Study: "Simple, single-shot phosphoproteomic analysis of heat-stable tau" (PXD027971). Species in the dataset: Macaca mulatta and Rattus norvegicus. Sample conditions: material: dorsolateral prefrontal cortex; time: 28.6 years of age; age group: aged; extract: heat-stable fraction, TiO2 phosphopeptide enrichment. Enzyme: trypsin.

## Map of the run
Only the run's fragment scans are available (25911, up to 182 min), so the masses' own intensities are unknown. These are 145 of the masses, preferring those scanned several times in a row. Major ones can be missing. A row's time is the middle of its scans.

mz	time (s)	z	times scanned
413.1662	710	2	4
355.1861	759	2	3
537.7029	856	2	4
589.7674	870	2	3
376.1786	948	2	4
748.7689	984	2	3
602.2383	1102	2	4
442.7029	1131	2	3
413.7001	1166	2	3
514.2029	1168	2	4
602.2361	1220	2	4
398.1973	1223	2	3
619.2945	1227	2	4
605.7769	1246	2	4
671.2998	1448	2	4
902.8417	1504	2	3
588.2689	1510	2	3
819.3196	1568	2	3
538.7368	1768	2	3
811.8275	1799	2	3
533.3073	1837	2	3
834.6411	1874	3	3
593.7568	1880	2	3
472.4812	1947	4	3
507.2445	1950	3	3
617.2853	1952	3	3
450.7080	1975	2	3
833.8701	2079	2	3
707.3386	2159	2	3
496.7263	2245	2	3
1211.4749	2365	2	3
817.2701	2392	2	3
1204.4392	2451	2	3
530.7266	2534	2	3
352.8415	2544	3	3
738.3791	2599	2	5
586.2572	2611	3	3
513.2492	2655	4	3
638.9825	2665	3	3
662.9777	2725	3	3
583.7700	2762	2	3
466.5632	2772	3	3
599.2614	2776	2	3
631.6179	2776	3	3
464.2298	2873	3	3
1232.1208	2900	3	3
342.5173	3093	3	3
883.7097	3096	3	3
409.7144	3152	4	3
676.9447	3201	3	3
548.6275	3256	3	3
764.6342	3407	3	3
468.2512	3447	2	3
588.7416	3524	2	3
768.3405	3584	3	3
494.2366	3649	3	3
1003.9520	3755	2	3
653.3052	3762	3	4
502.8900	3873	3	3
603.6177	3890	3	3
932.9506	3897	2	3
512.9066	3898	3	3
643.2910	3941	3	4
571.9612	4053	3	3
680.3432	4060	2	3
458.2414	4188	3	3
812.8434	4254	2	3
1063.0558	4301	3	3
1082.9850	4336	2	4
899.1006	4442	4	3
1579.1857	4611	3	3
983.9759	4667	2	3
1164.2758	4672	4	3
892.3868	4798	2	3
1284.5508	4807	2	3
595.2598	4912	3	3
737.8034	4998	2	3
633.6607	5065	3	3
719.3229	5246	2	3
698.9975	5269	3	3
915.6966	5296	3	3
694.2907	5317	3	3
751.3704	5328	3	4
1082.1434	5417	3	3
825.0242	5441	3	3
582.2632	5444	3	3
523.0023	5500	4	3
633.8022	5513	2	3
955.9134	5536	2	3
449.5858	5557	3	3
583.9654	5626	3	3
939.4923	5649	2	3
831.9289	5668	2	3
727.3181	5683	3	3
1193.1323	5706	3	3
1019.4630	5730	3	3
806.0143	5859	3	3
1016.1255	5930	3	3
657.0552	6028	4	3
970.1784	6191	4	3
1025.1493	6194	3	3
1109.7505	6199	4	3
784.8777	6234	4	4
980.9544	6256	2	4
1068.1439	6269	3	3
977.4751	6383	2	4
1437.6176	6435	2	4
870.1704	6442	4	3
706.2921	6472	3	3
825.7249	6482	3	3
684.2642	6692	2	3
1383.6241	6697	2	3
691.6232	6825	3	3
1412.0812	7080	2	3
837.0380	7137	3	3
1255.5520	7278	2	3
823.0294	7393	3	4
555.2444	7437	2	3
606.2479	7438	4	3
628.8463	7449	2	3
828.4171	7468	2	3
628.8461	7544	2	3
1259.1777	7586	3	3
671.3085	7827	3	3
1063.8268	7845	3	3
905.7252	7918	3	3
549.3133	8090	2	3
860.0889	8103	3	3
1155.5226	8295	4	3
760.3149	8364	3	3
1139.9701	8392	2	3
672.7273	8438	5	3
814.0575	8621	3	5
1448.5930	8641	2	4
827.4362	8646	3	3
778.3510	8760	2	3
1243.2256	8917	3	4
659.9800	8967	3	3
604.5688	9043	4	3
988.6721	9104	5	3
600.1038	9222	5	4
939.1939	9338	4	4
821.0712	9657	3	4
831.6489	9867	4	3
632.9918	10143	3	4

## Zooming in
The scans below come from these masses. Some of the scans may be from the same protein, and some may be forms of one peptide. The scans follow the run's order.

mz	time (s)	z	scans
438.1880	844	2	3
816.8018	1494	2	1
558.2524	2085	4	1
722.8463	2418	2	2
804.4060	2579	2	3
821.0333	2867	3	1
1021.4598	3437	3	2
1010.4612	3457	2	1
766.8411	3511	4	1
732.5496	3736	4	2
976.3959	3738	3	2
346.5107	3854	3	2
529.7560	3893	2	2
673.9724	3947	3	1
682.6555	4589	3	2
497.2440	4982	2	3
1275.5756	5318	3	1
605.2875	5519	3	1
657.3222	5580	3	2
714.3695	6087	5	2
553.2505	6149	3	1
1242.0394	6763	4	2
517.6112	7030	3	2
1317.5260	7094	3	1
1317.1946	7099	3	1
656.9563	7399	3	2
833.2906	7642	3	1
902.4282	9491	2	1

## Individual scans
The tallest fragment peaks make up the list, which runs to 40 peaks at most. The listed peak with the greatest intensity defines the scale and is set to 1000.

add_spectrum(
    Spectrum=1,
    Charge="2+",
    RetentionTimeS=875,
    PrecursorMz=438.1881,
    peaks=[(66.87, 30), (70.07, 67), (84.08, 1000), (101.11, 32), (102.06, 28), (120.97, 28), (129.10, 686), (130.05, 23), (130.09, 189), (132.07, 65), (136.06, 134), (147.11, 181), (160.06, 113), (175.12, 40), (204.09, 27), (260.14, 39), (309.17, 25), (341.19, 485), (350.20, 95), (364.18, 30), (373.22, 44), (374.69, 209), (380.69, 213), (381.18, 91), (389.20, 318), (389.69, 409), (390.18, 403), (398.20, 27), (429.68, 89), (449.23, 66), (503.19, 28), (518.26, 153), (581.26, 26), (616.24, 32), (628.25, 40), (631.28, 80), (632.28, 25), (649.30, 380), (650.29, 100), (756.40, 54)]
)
Assignments:
84.08  imm K-NH3
101.11  a1
129.10  y1-H2O
130.09  y1-NH3
147.11  y1
260.14  b2
389.20  prec-H3PO4^2
429.68  prec-NH3^2
449.23  y5
518.26  y6-H3PO4
616.24  y6
631.28  b7-H3PO4
649.30  y7-H3PO4
Hits: {"KMS[Phospho]SSGAK": 0.90}

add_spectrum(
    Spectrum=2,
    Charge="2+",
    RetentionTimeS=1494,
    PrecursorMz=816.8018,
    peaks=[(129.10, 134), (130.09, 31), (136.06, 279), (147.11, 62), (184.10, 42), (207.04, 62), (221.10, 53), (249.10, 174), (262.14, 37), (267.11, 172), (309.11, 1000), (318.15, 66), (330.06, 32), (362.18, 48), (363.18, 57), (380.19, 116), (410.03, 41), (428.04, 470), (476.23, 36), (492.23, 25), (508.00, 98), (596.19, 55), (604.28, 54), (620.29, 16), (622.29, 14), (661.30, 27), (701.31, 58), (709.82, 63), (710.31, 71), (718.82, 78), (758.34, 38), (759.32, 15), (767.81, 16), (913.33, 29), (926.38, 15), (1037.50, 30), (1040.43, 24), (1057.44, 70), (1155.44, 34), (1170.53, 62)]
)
Assignments:
129.10  y1-H2O
130.09  y1-NH3
147.11  y1
249.10  b2-H2O
262.14  y2
267.11  b2
362.18  b3-H2O
363.18  y3
380.19  b3
476.23  b4-H2O
492.23  y4
604.28  b5-H2O
622.29  b5
661.30  b6-H2O
767.81  prec-H3PO4^2
913.33  y8-H3PO4
Hits: {"EHLNQGS[Phospho]S[Phospho]QETDK": 0.99}

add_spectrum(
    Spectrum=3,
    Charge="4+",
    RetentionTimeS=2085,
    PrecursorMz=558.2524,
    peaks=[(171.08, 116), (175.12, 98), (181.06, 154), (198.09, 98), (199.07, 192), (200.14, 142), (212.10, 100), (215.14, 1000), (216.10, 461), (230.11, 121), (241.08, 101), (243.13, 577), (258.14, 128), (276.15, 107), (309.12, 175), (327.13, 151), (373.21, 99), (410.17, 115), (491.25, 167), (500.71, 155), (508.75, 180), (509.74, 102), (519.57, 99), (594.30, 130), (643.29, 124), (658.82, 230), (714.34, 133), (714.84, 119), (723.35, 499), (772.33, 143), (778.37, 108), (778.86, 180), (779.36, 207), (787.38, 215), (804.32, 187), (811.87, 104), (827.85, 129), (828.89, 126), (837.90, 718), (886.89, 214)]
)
Assignments:
198.09  internal SQ-H2O
212.10  internal QT-H2O
215.14  a2
216.10  internal SQ
230.11  internal QT
243.13  b2
258.14  y2-H2O
276.15  y2
491.25  y4
594.30  y10-H3PO4^2
643.29  y10^2
658.82  y11-H3PO4^2
723.35  y12-H3PO4^2
772.33  y12^2
787.38  y13-H3PO4^2
827.85  y13-NH3^2
837.90  y14-H3PO4^2
886.89  y14^2
Hits: {"IESQTQEEVRDS[Phospho]KENTEK": 0.85, "IESQTQEEVRDSKENT[Phospho]EK": 0.05}
These differ only in where the modification sits.

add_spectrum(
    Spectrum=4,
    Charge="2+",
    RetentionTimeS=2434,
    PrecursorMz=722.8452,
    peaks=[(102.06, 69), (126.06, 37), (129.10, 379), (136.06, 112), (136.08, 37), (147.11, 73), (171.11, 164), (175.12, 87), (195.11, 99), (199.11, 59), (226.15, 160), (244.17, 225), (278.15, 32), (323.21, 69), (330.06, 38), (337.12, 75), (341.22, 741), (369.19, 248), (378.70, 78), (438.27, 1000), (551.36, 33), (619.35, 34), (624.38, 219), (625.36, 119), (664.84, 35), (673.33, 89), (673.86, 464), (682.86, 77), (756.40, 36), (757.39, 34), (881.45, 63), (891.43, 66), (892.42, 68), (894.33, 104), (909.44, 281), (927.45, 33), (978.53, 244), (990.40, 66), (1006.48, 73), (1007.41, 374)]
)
Assignments:
102.06  imm E
129.10  y1-H2O
147.11  y1
195.11  internal PP
226.15  y2-H2O
244.17  y2
323.21  y3-H2O
341.22  y3
369.19  b4-H3PO4
438.27  y4
551.36  y5
673.86  prec-H3PO4^2
894.33  b8
909.44  b9-H3PO4
978.53  y9
990.40  b9-NH3
1006.48  b10-H3PO4
1007.41  b9
Hits: {"KGNS[Phospho]PNSELPPPK": 0.99}

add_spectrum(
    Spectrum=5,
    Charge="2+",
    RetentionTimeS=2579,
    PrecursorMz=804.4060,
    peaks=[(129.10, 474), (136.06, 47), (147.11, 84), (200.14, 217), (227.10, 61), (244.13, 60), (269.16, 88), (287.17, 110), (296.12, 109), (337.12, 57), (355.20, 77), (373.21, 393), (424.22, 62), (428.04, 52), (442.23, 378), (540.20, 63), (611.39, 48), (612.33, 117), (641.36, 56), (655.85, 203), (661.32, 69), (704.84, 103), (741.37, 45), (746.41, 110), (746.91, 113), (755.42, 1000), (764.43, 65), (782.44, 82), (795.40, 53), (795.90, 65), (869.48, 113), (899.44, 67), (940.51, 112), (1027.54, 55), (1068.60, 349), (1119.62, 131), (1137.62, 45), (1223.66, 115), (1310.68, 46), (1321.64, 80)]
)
Assignments: none made
Hits: unidentified

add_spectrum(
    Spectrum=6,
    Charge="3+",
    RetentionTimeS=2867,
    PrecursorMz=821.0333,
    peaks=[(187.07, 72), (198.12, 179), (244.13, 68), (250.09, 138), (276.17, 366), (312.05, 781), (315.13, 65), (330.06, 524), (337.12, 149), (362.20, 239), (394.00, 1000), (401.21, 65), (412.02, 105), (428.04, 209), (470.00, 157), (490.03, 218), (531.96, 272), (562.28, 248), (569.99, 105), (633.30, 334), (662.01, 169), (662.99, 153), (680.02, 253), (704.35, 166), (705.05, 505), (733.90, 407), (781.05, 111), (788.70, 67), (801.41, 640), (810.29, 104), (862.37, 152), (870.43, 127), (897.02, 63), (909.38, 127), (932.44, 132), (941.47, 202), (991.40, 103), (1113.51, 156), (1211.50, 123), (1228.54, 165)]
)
Assignments:
362.20  y4
401.21  y9^2
562.28  y6
704.35  y8
801.41  y9
870.43  y10-H3PO4
941.47  y11-H3PO4
1113.51  y13-H3PO4
1211.50  y13
1228.54  y14-H3PO4
Hits: {"ANGQENGHVKVN[Deamidated]GDAS[Phospho]PAAAESGAK picked at isotope +1": 0.45, "AN[Deamidated]GQENGHVKVNGDAS[Phospho]PAAAESGAK picked at isotope +1": 0.40}

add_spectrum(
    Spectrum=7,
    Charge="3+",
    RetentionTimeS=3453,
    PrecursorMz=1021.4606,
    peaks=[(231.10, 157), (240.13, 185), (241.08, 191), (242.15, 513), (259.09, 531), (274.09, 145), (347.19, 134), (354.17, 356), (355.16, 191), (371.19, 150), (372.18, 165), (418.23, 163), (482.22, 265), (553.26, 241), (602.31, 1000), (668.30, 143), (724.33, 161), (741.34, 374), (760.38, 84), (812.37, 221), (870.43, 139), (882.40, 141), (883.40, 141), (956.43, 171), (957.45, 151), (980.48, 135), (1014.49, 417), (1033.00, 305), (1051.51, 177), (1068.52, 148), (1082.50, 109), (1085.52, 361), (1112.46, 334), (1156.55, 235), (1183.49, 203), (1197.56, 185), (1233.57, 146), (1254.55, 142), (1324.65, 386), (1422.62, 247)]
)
Assignments:
231.10  a2
240.13  internal APA
241.08  b2-H2O
242.15  internal LQ
259.09  b2
347.19  y3
354.17  b3-H2O
355.16  internal PAAD
371.19  internal ELQ
372.18  b3
418.23  y4
482.22  b4-H2O
553.26  b5-H2O
602.31  y6
668.30  b6-NH3
724.33  b7-H2O
812.37  b16-NH3^2
870.43  y10-H3PO4
882.40  b9-H2O
957.45  y11-H3PO4
1014.49  y12-H3PO4
1033.00  y23-H3PO4^2
1085.52  y13-H3PO4
1112.46  y12
1156.55  y14-H3PO4
1183.49  y13
1197.56  y27-H3PO4^2
1254.55  b13
1324.65  y16-H3PO4
1422.62  y16
Hits: {"EELQANGSAPAADKEEPAAAGSGAAS[Phospho]PSAAEK": 0.65, "EELQANGSAPAADKEEPAAAGS[Phospho]GAASPSAAEK": 0.25}
These differ only in where the modification sits.

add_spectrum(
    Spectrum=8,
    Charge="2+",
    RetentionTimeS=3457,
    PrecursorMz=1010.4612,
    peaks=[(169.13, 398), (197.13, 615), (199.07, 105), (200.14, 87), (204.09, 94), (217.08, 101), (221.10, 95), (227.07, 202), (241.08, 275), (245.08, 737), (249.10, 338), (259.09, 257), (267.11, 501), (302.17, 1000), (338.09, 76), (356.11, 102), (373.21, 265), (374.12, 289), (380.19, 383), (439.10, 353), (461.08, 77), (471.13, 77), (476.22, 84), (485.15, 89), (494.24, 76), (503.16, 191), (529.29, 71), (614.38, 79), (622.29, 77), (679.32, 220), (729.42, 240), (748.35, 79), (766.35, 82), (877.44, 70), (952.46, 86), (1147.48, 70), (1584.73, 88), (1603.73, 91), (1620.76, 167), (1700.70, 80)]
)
Compared with scan 2, this peptide measures about 387.32 Da heavier. Recurring here: scan 2's b2, b3 and b5.
Assignments:
169.13  internal PV-CO
197.13  internal PV
199.07  internal TD-H2O
217.08  internal TD
249.10  b2-H2O
267.11  b2
302.17  y3
373.21  y4
380.19  b3
476.22  b4-H2O
494.24  b4
614.38  y6
622.29  b5
679.32  b6
729.42  y7
766.35  b7
1620.76  b15-H3PO4
Hits: {"EHLNQGSS[Phospho]QETDKLAPVS": 0.60, "EHLNQGSSQET[Phospho]DKLAPVS": 0.25, "EHLNQGS[Phospho]SQETDKLAPVS": 0.10}
These differ only in where the modification sits.

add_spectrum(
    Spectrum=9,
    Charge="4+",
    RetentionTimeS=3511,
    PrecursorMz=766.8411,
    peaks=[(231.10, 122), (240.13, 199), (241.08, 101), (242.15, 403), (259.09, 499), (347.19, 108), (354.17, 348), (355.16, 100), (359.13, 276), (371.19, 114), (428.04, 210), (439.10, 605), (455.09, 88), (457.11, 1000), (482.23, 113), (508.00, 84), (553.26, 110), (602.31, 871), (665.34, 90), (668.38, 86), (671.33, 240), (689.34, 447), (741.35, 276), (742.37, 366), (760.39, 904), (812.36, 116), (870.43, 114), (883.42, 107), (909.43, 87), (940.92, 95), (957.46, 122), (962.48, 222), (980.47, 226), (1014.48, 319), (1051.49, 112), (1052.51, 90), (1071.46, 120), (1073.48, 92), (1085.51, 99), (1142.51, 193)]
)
Assignments:
231.10  a2
240.13  internal APA
241.08  b2-H2O
242.15  internal LQ
259.09  b2
347.19  y3
354.17  b3-H2O
355.16  internal PAAD
371.19  internal ELQ
482.23  b4-H2O
553.26  b5-H2O
602.31  y6
671.33  y7-H2O
689.34  y7
742.37  y8-H2O
760.39  y8
812.36  b16-NH3^2
870.43  y10-H2O
957.46  y11-H3PO4
1014.48  y12-H3PO4
1073.48  y23-NH3^2
1085.51  y13-H3PO4
Hits: {"EELQANGSAPAADKEEPAAAGS[Phospho]GAASPSAAEK picked at isotope +2": 0.65, "EELQAN[Deamidated]GS[Phospho]APAADKEEPAAAGSGAASPSAAEK picked at isotope +1": 0.15, "EELQANGSAPAADKEEPAAAGSGAAS[Phospho]PSAAEK picked at isotope +2": 0.10}

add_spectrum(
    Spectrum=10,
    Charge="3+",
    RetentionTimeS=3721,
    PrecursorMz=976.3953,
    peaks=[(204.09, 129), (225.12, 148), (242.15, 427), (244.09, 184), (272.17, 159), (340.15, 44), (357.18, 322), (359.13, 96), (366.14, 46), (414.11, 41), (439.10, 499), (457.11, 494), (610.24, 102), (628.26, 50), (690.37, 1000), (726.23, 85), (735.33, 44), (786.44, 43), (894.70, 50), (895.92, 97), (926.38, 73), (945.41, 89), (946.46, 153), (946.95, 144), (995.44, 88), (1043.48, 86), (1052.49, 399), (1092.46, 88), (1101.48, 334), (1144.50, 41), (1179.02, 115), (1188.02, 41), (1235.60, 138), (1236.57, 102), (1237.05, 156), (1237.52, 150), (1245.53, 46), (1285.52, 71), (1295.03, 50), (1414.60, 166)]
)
Assignments:
225.12  b2-NH3
242.15  b2
244.09  internal QD
272.17  y2
340.15  b3-NH3
357.18  b3
628.26  b6-H3PO4
690.37  y6
726.23  b6
735.33  y13-NH3^2
895.92  y17-H3PO4^2
995.44  y18^2
1052.49  y20-H3PO4^2
1092.46  y20-H2O^2
1101.48  y20^2
Hits: {"LQDS[Phospho]SDPDTGSEEEGSSRLS[Phospho]PPHSPR": 0.30, "LQDSS[Phospho]DPDTGSEEEGSSRLS[Phospho]PPHSPR": 0.25, "LQDS[Phospho]SDPDTGS[Phospho]EEEGSSRLSPPHSPR": 0.05, "LQDSS[Phospho]DPDTGS[Phospho]EEEGSSRLSPPHSPR": 0.05}
These differ only in where the modification sits.

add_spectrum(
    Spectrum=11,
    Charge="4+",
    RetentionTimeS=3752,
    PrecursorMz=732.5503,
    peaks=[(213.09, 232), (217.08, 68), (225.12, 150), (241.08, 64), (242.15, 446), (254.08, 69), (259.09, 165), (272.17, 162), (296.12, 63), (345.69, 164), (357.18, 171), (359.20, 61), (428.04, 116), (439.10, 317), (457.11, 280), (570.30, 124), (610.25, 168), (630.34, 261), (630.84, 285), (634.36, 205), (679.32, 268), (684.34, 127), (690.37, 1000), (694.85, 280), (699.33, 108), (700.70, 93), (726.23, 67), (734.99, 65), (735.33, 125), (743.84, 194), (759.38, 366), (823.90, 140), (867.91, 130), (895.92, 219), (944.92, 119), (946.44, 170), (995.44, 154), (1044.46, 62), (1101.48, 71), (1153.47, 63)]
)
Assignments:
213.09  internal DP
217.08  internal DT
225.12  b2-NH3
241.08  internal EE-H2O
242.15  b2
259.09  internal EE
272.17  y2
345.69  y6^2
357.18  b3
359.20  y3
630.34  y12-H3PO4^2
630.84  y12-H3PO4^2 13C
679.32  y12^2
690.37  y6
694.85  y13-H3PO4^2
726.23  b6
735.33  y13-NH3^2
743.84  y13^2
823.90  y15-H3PO4^2
895.92  y17-H3PO4^2
944.92  y17^2
946.44  y18-H3PO4^2
995.44  y18^2
1101.48  y20^2
Hits: {"LQDSS[Phospho]DPDTGSEEEGSSRLS[Phospho]PPHSPR": 0.15, "LQDSS[Phospho]DPDTGSEEEGSS[Phospho]RLSPPHSPR": 0.15, "LQDS[Phospho]SDPDTGSEEEGSSRLS[Phospho]PPHSPR": 0.15, "LQDS[Phospho]SDPDTGSEEEGSS[Phospho]RLSPPHSPR": 0.15}
These differ only in where the modification sits.

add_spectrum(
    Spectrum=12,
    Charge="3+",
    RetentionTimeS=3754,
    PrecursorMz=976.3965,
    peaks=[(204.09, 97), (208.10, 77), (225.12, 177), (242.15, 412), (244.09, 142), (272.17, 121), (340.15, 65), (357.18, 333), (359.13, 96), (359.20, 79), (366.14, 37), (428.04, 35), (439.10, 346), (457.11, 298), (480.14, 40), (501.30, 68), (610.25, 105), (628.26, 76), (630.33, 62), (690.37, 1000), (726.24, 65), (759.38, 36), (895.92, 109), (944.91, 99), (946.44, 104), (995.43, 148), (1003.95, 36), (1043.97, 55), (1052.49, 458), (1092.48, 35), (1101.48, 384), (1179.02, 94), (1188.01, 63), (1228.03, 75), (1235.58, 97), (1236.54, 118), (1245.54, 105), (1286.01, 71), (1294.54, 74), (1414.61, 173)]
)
Assignments:
225.12  b2-NH3
242.15  b2
244.09  internal QD
272.17  y2
340.15  b3-NH3
357.18  b3
359.20  y3
628.26  b6-H3PO4
630.33  y12-H3PO4^2
690.37  y6
726.24  b6
759.38  y7-H3PO4
895.92  y17-H3PO4^2
944.91  y17^2
946.44  y18-H3PO4^2
995.43  y18^2
1003.95  y19-H3PO4^2
1052.49  y20-H3PO4^2
1092.48  y20-H2O^2
1101.48  y20^2
1286.01  y23^2
1294.54  y24-H3PO4^2
Hits: {"LQDS[Phospho]SDPDTGSEEEGSSRLS[Phospho]PPHSPR": 0.35, "LQDSS[Phospho]DPDTGSEEEGSSRLS[Phospho]PPHSPR": 0.25, "LQDS[Phospho]SDPDTGSEEEGS[Phospho]SRLSPPHSPR": 0.10, "LQDS[Phospho]SDPDTGSEEEGSS[Phospho]RLSPPHSPR": 0.10}
These differ only in where the modification sits.

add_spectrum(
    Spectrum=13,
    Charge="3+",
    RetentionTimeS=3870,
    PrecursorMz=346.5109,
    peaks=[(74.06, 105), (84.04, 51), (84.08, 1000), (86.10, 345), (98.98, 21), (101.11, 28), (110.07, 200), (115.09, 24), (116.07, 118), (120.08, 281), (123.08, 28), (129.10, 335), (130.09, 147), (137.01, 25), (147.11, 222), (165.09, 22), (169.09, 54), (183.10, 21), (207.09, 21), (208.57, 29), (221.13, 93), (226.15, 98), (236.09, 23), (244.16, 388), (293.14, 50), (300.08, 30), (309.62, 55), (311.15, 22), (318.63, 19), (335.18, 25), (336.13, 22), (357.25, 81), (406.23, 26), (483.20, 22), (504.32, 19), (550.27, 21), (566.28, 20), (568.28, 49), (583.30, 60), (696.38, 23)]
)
Assignments:
74.06  y1^2
84.08  imm K-NH3
86.10  imm L/I
101.11  a1
110.07  imm H
120.08  imm F
129.10  y1-H2O
130.09  y1-NH3
147.11  y1
208.57  b3-NH3^2
226.15  y2-H2O
244.16  y2
335.18  b3-H3PO4
357.25  y3
406.23  y7-H3PO4^2
504.32  y4
583.30  b5-H3PO4
696.38  b6-H3PO4
Hits: {"KS[Phospho]HTFLPK": 0.75, "KSHT[Phospho]FLPK": 0.20}
These differ only in where the modification sits.

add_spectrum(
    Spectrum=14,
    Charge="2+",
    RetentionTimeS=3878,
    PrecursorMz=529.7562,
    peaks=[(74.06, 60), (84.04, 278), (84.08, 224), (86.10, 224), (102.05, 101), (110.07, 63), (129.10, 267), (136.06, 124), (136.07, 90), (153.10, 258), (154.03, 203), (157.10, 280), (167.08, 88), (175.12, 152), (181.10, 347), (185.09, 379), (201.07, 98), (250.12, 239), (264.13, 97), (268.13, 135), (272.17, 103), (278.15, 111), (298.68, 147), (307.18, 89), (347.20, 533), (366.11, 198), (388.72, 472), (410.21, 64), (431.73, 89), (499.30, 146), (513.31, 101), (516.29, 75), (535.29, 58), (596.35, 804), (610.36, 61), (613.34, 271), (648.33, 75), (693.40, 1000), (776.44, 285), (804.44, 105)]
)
Assignments:
86.10  imm L/I
157.10  a2
167.08  b2-H2O
175.12  y1
185.09  b2
268.13  b3-H3PO4
272.17  y2
298.68  y5^2
347.20  y6^2
366.11  b3
388.72  y7-H3PO4^2
499.30  y4
596.35  y5
693.40  y6
776.44  y7-H3PO4
Hits: {"SPT[Phospho]PPNLPR": 0.95}

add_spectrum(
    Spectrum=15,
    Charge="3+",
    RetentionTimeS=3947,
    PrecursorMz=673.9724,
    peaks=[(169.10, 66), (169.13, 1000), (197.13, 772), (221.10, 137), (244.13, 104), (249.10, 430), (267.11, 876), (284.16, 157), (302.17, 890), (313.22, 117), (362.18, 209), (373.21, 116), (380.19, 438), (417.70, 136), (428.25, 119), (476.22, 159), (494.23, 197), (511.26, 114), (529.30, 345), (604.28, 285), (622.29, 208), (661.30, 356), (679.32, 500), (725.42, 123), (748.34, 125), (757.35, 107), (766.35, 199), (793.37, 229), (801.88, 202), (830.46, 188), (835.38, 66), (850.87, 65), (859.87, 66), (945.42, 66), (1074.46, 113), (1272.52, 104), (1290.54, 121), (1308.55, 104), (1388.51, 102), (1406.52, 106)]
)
Against scan 2, the neutral mass is about 387.31 Da heavier. Shared peaks include that scan's b2, b3 and b5.
Assignments:
169.10  internal AP
169.13  internal PV-CO
197.13  internal PV
244.13  internal DK
249.10  b2-H2O
267.11  b2
284.16  y3-H2O
302.17  y3
313.22  internal KLA
362.18  b3-H2O
373.21  y4
380.19  b3
428.25  internal DKLA
476.22  b4-H2O
494.23  b4
604.28  b5-H2O
622.29  b5
661.30  b6-H2O
679.32  b6
748.34  b7-H2O
766.35  b7
830.46  y8
835.38  b8-H3PO4
850.87  b15-H2O^2
859.87  b15^2
1308.55  b12-H3PO4
1388.51  b12-H2O
1406.52  b12
Hits: {"EHLNQGSS[Phospho]QETDKLAPVS": 0.90, "EHLNQGS[Phospho]SQETDKLAPVS": 0.05}
These differ only in where the modification sits.

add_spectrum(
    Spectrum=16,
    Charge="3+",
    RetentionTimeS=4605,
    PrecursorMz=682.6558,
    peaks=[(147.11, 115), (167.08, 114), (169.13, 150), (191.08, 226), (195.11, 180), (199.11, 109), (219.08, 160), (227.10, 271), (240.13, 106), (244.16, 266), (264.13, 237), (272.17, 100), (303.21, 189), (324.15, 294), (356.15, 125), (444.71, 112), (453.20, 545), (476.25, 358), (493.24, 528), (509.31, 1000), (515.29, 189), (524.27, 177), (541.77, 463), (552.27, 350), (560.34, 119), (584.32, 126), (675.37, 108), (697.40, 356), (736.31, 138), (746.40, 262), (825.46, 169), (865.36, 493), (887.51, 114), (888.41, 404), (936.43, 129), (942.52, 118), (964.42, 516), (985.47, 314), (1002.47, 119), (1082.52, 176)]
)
Assignments:
147.11  y1
195.11  internal PP
199.11  internal PT
227.10  internal PE
244.16  y2
324.15  internal PEP
356.15  internal PEE
444.71  y8^2
453.20  internal EPPE
493.24  y9^2
509.31  y5
541.77  y10^2
552.27  internal PPEEV
736.31  b7
865.36  b8
888.41  y8
964.42  b9
985.47  y9
1082.52  y10
Hits: {"EGPEPPEEVPPPTT[Phospho]PPAPK": 0.70, "EGPEPPEEVPPPT[Phospho]TPPAPK": 0.20}
These differ only in where the modification sits.

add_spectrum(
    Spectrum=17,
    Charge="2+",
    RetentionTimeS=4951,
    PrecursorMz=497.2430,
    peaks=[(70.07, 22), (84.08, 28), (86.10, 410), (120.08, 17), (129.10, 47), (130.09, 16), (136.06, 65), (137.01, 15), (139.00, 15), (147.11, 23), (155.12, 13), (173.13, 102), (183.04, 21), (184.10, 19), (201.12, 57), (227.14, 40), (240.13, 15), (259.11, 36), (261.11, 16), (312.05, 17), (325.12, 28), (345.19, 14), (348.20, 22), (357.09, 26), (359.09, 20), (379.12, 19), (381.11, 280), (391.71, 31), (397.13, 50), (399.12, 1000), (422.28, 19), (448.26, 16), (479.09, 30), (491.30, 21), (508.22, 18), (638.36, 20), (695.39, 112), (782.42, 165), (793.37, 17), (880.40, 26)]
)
Assignments:
84.08  imm K-NH3
86.10  imm L/I
120.08  imm F
129.10  y1-H2O
130.09  y1-NH3
147.11  y1
173.13  a2
201.12  b2
240.13  b3-H2O
348.20  y6-H3PO4^2
391.71  y7-H3PO4^2
422.28  y3
448.26  prec-H3PO4^2
491.30  y4-H3PO4
638.36  y5-H3PO4
695.39  y6-H3PO4
782.42  y7-H3PO4
793.37  y6
880.40  y7
Hits: {"LSGFS[Phospho]FKK": 0.99}

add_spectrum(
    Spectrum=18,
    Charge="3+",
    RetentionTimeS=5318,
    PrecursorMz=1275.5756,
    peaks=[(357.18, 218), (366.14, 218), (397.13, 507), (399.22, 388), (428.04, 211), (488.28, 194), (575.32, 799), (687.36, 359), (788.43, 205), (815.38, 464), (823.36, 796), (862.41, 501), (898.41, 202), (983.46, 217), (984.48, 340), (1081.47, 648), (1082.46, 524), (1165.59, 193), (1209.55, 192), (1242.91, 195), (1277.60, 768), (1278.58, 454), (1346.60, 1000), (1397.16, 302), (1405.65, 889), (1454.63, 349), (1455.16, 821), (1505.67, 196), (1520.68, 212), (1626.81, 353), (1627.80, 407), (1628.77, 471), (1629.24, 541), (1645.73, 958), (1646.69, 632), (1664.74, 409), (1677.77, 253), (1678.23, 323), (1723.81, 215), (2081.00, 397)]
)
Assignments:
357.18  internal GVEA
399.22  b4
815.38  b8
823.36  y14^2
898.41  b9-H2O
1081.47  y9
1209.55  y10
1346.60  y11
1405.65  y26-H3PO4^2
1454.63  y26^2
1520.68  y28-H3PO4^2
1628.77  y30-H3PO4^2
1645.73  y14
1678.23  b32-H2O^2
2081.00  b21-H3PO4
Hits: {"IGVEASEETPQTSLSSARPGT[Phospho]PSDHQSQEASQFER picked at isotope +1": 0.45, "IGVEASEETPQTSLS[Phospho]SARPGTPSDHQSQEASQFER picked at isotope +1": 0.15, "IGVEASEETPQTS[Phospho]LSSARPGTPSDHQSQEASQFER picked at isotope +1": 0.15, "IGVEASEETPQTSLSS[Phospho]ARPGTPSDHQSQEASQFER picked at isotope +1": 0.10}
These differ only in where the modification sits.

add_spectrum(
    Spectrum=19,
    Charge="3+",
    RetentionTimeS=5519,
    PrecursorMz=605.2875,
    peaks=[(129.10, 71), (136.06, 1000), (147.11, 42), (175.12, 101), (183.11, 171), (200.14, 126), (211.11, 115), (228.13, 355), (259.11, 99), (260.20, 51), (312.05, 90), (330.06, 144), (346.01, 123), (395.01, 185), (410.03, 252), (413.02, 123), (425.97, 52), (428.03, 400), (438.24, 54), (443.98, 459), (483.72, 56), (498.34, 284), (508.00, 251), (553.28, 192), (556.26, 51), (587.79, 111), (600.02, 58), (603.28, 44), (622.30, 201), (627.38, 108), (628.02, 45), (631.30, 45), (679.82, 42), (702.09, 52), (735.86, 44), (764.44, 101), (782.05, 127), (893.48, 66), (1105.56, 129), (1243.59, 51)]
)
Assignments:
175.12  y1
200.14  a2
211.11  b2-NH3
228.13  b2
438.24  b4-NH3
498.34  y4
553.28  y9^2
587.79  y10-H3PO4^2
627.38  y5
764.44  y6
893.48  y7
1105.56  y9
Hits: {"LNINSS[Phospho]PDEHEPLLR": 0.95}

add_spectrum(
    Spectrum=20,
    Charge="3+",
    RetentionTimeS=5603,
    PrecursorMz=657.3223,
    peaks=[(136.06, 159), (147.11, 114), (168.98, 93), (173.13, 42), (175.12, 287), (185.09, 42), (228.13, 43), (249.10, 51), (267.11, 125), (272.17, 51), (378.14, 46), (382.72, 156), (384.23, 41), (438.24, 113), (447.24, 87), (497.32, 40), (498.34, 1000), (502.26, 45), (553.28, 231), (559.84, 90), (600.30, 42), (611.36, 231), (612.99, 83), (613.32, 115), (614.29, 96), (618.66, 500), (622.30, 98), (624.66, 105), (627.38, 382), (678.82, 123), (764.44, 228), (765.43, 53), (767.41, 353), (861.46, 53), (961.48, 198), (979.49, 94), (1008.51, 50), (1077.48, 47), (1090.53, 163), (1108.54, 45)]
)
Relative to scan 19, this peptide measures about 156.10 Da heavier. Recurring here: that scan's y1, y4, y5, y6 and y9^2. Moved by the same mass: that scan's b2 to 384.23 (b3 here).
Assignments:
175.12  y1
228.13  internal LN
249.10  internal EH-H2O
267.11  internal EH
382.72  y6^2
384.23  b3
438.24  y7-H2O^2
447.24  y7^2
497.32  b4
498.34  y4
553.28  y9^2
611.36  b5
624.66  prec-H3PO4^3
627.38  y5
764.44  y6
767.41  b7-H3PO4
979.49  b9-H3PO4
1008.51  y8
1108.54  b10-H3PO4
Hits: {"RLNINSS[Phospho]PDEHEPLLR": 0.70, "RLNINS[Phospho]SPDEHEPLLR": 0.30}
These differ only in where the modification sits.

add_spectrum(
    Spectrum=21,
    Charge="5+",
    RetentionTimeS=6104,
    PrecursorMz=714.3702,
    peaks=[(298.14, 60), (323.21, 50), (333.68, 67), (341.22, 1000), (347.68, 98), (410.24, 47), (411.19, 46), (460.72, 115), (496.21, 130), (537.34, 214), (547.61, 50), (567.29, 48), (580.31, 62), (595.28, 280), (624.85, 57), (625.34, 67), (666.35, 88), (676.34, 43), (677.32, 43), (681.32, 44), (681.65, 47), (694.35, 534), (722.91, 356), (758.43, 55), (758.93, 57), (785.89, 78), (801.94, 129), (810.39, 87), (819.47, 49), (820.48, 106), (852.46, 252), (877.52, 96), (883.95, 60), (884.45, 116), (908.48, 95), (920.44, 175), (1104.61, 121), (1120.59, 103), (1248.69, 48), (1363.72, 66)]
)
Assignments: none made
Hits: unidentified

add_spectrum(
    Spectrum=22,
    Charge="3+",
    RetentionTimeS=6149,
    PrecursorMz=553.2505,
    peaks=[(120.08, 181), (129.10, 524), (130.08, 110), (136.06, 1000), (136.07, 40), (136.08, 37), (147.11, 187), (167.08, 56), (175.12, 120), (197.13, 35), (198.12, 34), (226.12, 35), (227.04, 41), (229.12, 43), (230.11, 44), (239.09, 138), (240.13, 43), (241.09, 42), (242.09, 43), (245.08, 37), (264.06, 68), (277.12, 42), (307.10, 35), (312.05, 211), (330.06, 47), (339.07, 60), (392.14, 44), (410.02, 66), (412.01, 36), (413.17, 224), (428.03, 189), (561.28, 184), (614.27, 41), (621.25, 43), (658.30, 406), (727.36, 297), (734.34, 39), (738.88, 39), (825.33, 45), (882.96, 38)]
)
Assignments:
120.08  imm F
129.10  y1-H2O
130.08  y1-NH3
147.11  y1
230.11  b2
392.14  internal FED
413.17  y7^2
561.28  y5
621.25  b5
727.36  y7-H3PO4
734.34  b6
825.33  y7
Hits: {"TQFEDLVPS[Phospho]PTSEK": 0.90}

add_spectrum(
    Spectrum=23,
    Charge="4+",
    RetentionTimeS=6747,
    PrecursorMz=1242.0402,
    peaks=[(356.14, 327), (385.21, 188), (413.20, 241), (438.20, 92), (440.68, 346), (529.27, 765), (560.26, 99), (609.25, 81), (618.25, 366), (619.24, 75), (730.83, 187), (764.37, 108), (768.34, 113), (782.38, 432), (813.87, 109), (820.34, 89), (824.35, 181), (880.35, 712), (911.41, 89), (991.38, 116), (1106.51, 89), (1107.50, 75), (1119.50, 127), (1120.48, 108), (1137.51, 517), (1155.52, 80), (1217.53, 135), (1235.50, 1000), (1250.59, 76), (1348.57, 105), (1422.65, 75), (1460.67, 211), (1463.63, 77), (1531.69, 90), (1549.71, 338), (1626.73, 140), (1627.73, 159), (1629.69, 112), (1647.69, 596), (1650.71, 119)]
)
Assignments: none made
Hits: no reliable match

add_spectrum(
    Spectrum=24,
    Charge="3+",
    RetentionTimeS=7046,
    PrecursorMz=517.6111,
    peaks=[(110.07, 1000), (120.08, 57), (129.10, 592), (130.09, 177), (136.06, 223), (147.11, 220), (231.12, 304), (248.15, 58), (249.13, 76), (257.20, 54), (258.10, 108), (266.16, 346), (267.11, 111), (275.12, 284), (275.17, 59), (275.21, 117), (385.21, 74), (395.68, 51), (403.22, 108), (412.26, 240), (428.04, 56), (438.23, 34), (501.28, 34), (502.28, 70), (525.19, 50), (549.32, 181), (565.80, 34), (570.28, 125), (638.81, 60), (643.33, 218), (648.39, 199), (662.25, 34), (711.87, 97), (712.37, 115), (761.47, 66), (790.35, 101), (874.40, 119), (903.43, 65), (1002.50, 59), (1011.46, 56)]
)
Assignments:
110.07  imm H
129.10  y1-H2O
130.09  y1-NH3
147.11  y1
248.15  b2-H2O
249.13  b2-NH3
257.20  y2-H2O
266.16  b2
267.11  internal HE
275.12  internal HH
275.17  y4^2
275.21  y2
385.21  b3-H2O
395.68  b6^2
403.22  b3
412.26  y3
501.28  y8-H2O^2
502.28  internal VHHK
525.19  internal HEEE
549.32  y4
565.80  y9-H2O^2
570.28  b9^2
638.81  b10^2
643.33  y10^2
648.39  y5
711.87  y11^2
712.37  y11^2 13C
761.47  y6
790.35  b6
903.43  b7
1002.50  b8
Hits: {"KHHEEEIVHHKK": 0.99}

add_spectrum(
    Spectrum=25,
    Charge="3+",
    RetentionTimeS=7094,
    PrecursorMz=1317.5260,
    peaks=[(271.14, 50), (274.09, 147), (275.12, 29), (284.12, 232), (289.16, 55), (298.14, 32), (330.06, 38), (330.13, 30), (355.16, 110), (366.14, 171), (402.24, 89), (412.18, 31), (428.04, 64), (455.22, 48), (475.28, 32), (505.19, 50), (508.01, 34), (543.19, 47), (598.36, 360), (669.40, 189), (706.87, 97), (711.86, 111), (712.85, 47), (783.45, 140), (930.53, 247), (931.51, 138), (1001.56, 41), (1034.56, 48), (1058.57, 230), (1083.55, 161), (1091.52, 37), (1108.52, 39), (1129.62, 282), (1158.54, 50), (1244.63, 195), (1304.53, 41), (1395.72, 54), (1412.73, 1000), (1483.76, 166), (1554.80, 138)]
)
Assignments:
271.14  b3
284.12  internal PAD
289.16  y2
330.13  internal AEE
355.16  internal APAD
402.24  y3
412.18  internal PADAG
598.36  y5
669.40  y6
706.87  y14^2
783.45  y7
930.53  y8
1001.56  y9
1058.57  y10
1129.62  y11
1244.63  y12
1395.72  y14-NH3
1412.73  y14
1483.76  y15
1554.80  y16
Hits: {"GVNFAEEPM[Oxidation]HS[Phospho]DS[Phospho]EDGEEEEAAPADAGAFNAPVINR picked at isotope +2": 0.75, "GVNFAEEP[Oxidation]MHS[Phospho]DS[Phospho]EDGEEEEAAPADAGAFNAPVINR picked at isotope +2": 0.10}
These differ only in where the modification sits.

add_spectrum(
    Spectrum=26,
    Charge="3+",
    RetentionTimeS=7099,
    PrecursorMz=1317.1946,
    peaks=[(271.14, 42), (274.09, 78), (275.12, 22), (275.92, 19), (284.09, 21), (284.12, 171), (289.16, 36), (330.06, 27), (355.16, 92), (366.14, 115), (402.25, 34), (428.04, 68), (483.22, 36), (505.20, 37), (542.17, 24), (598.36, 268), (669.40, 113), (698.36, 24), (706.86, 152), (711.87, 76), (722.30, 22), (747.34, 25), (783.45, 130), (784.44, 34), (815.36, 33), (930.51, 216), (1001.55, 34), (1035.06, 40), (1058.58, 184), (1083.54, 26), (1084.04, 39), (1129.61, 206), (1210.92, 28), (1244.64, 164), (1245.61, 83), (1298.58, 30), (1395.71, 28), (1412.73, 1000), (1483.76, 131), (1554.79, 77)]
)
Assignments:
271.14  b3
284.12  internal PAD
289.16  y2
355.16  internal APAD
402.25  y3
483.22  internal PADAGA
598.36  y5
669.40  y6
698.36  y14-NH3^2
706.86  y14^2
747.34  b7
783.45  y7
930.51  y8
1001.55  y9
1058.58  y10
1129.61  y11
1244.64  y12
1395.71  y14-NH3
1412.73  y14
1483.76  y15
1554.79  y16
Hits: {"GVNFAEEPM[Oxidation]HS[Phospho]DS[Phospho]EDGEEEEAAPADAGAFNAPVINR picked at isotope +1": 0.75, "GVNFAEEP[Oxidation]MHS[Phospho]DS[Phospho]EDGEEEEAAPADAGAFNAPVINR picked at isotope +1": 0.15}
These differ only in where the modification sits.

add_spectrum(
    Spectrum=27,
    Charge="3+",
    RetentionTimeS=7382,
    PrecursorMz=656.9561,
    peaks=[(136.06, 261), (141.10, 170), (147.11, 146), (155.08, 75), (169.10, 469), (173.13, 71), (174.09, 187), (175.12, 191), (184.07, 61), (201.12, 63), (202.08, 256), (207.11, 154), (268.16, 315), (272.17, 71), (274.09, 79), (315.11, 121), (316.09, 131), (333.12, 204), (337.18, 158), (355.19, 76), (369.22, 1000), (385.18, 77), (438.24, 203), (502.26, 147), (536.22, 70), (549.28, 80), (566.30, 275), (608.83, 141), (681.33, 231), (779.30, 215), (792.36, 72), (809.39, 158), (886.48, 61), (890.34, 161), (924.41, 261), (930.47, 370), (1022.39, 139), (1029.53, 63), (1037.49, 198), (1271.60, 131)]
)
Assignments:
141.10  internal PA-CO
169.10  internal PA
174.09  a2
175.12  y1
184.07  b2-H2O
202.08  b2
268.16  internal PAV
272.17  y2
315.11  b3-H2O
316.09  b3-NH3
333.12  b3
355.19  internal PAVS
369.22  y3
438.24  y4-H3PO4
502.26  internal PAVSF
536.22  y4
566.30  y5-H3PO4
681.33  y6-H3PO4
779.30  y6
809.39  y7-H3PO4
890.34  y7-NH3
924.41  y8-H3PO4
1022.39  y8
1037.49  y9-H3PO4
1271.60  y11-H3PO4
Hits: {"NSMPAVSFLDQDQS[Phospho]PPR": 0.99}

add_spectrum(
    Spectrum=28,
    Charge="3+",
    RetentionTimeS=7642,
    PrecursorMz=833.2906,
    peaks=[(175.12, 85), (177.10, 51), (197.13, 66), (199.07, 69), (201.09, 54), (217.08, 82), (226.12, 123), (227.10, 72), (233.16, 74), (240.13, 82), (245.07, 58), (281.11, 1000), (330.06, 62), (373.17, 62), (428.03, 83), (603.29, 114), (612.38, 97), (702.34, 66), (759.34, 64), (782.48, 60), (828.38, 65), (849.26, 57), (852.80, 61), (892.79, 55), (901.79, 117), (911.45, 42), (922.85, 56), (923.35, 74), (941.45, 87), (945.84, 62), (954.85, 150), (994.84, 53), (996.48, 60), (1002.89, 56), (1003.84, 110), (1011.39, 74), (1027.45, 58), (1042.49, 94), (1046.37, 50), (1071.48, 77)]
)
Assignments:
217.08  a2
245.07  b2
281.11  y2
373.17  b3
759.34  b6
828.38  b7-H3PO4
901.79  b15-H3PO4^2
1003.84  b17-H3PO4^2
Hits: {"DEKKEES[Phospho]EES[Phospho]DDDM[Oxidation]GFGLFD": 0.90}

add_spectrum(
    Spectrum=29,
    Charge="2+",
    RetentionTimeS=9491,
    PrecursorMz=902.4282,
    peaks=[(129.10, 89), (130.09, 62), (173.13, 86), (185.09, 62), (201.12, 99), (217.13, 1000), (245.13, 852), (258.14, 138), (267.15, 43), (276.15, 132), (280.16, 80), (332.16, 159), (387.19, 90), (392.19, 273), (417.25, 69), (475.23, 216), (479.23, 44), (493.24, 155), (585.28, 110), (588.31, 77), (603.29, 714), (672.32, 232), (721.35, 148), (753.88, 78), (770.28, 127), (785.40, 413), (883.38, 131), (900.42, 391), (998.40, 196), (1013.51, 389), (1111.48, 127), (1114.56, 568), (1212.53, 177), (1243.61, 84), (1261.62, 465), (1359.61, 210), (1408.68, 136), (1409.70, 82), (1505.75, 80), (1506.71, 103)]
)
Assignments:
129.10  y1-H2O
130.09  y1-NH3
173.13  a2
185.09  internal SP
201.12  b2
217.13  internal PF-CO
245.13  internal PF
258.14  y2-H2O
276.15  y2
280.16  b3-H2O
332.16  internal SPF
387.19  y3-H2O
392.19  internal PFF
479.23  internal SPFF
493.24  internal PFFT
585.28  y5-H2O
603.29  y5
672.32  y6-H3PO4
721.35  internal PFFTLD
770.28  y6
785.40  y7-H3PO4
883.38  y7
900.42  y8-H3PO4
998.40  y8
1013.51  y9-H3PO4
1111.48  y9
1114.56  y10-H3PO4
1212.53  y10
1261.62  y11-H3PO4
1359.61  y11
1408.68  y12-H3PO4
1505.75  y13-H3PO4
Hits: {"LSPFFTLDLS[Phospho]PTEEK": 0.99}

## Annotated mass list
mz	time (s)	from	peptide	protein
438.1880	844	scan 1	KMS[Phospho]SSGAK	CNP
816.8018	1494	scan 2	EHLNQGS[Phospho]S[Phospho]QETDK	SCG2
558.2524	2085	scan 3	IESQTQEEVRDS[Phospho]KENTEK (site uncertain)	SCG2
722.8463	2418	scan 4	KGNS[Phospho]PNSELPPPK	PRRC2A
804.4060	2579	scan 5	unknown	-
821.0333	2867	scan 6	ANGQENGHVKVN[Deamidated]GDAS[Phospho]PAAAESGAK picked at isotope +1 (uncertain)	MARCKS
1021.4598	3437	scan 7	EELQANGSAPAADKEEPAAAGSGAAS[Phospho]PSAAEK (site uncertain)	MARCKS
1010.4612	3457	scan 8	EHLNQGSS[Phospho]QETDKLAPVS (site uncertain)	SCG2
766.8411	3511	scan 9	EELQANGSAPAADKEEPAAAGS[Phospho]GAASPSAAEK picked at isotope +2 (modification uncertain)	MARCKS
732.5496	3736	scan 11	LQDSS[Phospho]DPDTGSEEEGSSRLS[Phospho]PPHSPR (only a guess)	ARHGEF2, if the peptide is right
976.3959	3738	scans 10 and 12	LQDS[Phospho]SDPDTGSEEEGSSRLS[Phospho]PPHSPR (only a guess)	ARHGEF2, if the peptide is right
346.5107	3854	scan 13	KS[Phospho]HTFLPK (site uncertain)	CNP
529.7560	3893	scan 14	SPT[Phospho]PPNLPR	ARHGAP32
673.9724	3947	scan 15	EHLNQGSS[Phospho]QETDKLAPVS (site uncertain)	SCG2
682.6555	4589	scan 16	EGPEPPEEVPPPTT[Phospho]PPAPK (site uncertain)	PRRC2A
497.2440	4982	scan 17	LSGFS[Phospho]FKK	MARCKS
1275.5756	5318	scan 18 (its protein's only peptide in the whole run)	IGVEASEETPQTSLSSARPGT[Phospho]PSDHQSQEASQFER picked at isotope +1 (only a guess)	GYF domain-containing protein (G7N971), if the peptide is right (rests on one peptide)
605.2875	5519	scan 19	LNINSS[Phospho]PDEHEPLLR	Bone morphogenetic protein receptor type-2 (G7N8P4)
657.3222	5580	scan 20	RLNINSS[Phospho]PDEHEPLLR (site uncertain)	Bone morphogenetic protein receptor type-2 (G7N8P4)
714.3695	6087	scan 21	unknown	-
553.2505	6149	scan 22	TQFEDLVPS[Phospho]PTSEK	DTNA
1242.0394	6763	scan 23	unknown	-
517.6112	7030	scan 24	KHHEEEIVHHKK	ATP5IF1
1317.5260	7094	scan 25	GVNFAEEPM[Oxidation]HS[Phospho]DS[Phospho]EDGEEEEAAPADAGAFNAPVINR picked at isotope +2 (site uncertain)	PRKAR2B
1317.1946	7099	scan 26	GVNFAEEPM[Oxidation]HS[Phospho]DS[Phospho]EDGEEEEAAPADAGAFNAPVINR picked at isotope +1 (site uncertain)	PRKAR2B
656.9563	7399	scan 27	NSMPAVSFLDQDQS[Phospho]PPR	ARHGAP32
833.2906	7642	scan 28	DEKKEES[Phospho]EES[Phospho]DDDM[Oxidation]GFGLFD	RPLP2
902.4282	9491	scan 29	LSPFFTLDLS[Phospho]PTEEK	ARHGAP32

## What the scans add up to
- Scans 1 and 13: 2 peptides of 2',3'-cyclic-nucleotide 3'-phosphodiesterase (CNP, A0A5K1UN37). These scans cover residues 86-93 and 98-105 of its 499 residues.
- Scans 2, 3, 8 and 15: 3 peptides of Secretogranin-2 (SCG2, F6ZTY9). These scans cover residues 257-274 and 549-566 of its 617 residues.
- Scans 4 and 16: 2 peptides of Protein PRRC2A (PRRC2A, Q5TM26). These scans cover residues 377-389 and 597-615 of its 2160 residues.
- Scans 6, 7, 9 and 17: 3 peptides of Myristoylated alanine-rich C-kinase substrate (MARCKS, A0A1D5Q102). These scans cover residues 31-87 and 165-172 of its 331 residues.
- Scans 14, 27 and 29: 3 peptides of Rho GTPase-activating protein 32 (ARHGAP32, A0A5F8AFZ7). These scans cover residues 890-904, 1218-1234 and 1262-1270 of its 2136 residues.
- Scans 19 and 20: 2 peptides of Bone morphogenetic protein receptor type-2 (EGK_04699, G7N8P4). These scans cover residues 859-874 of its 1040 residues.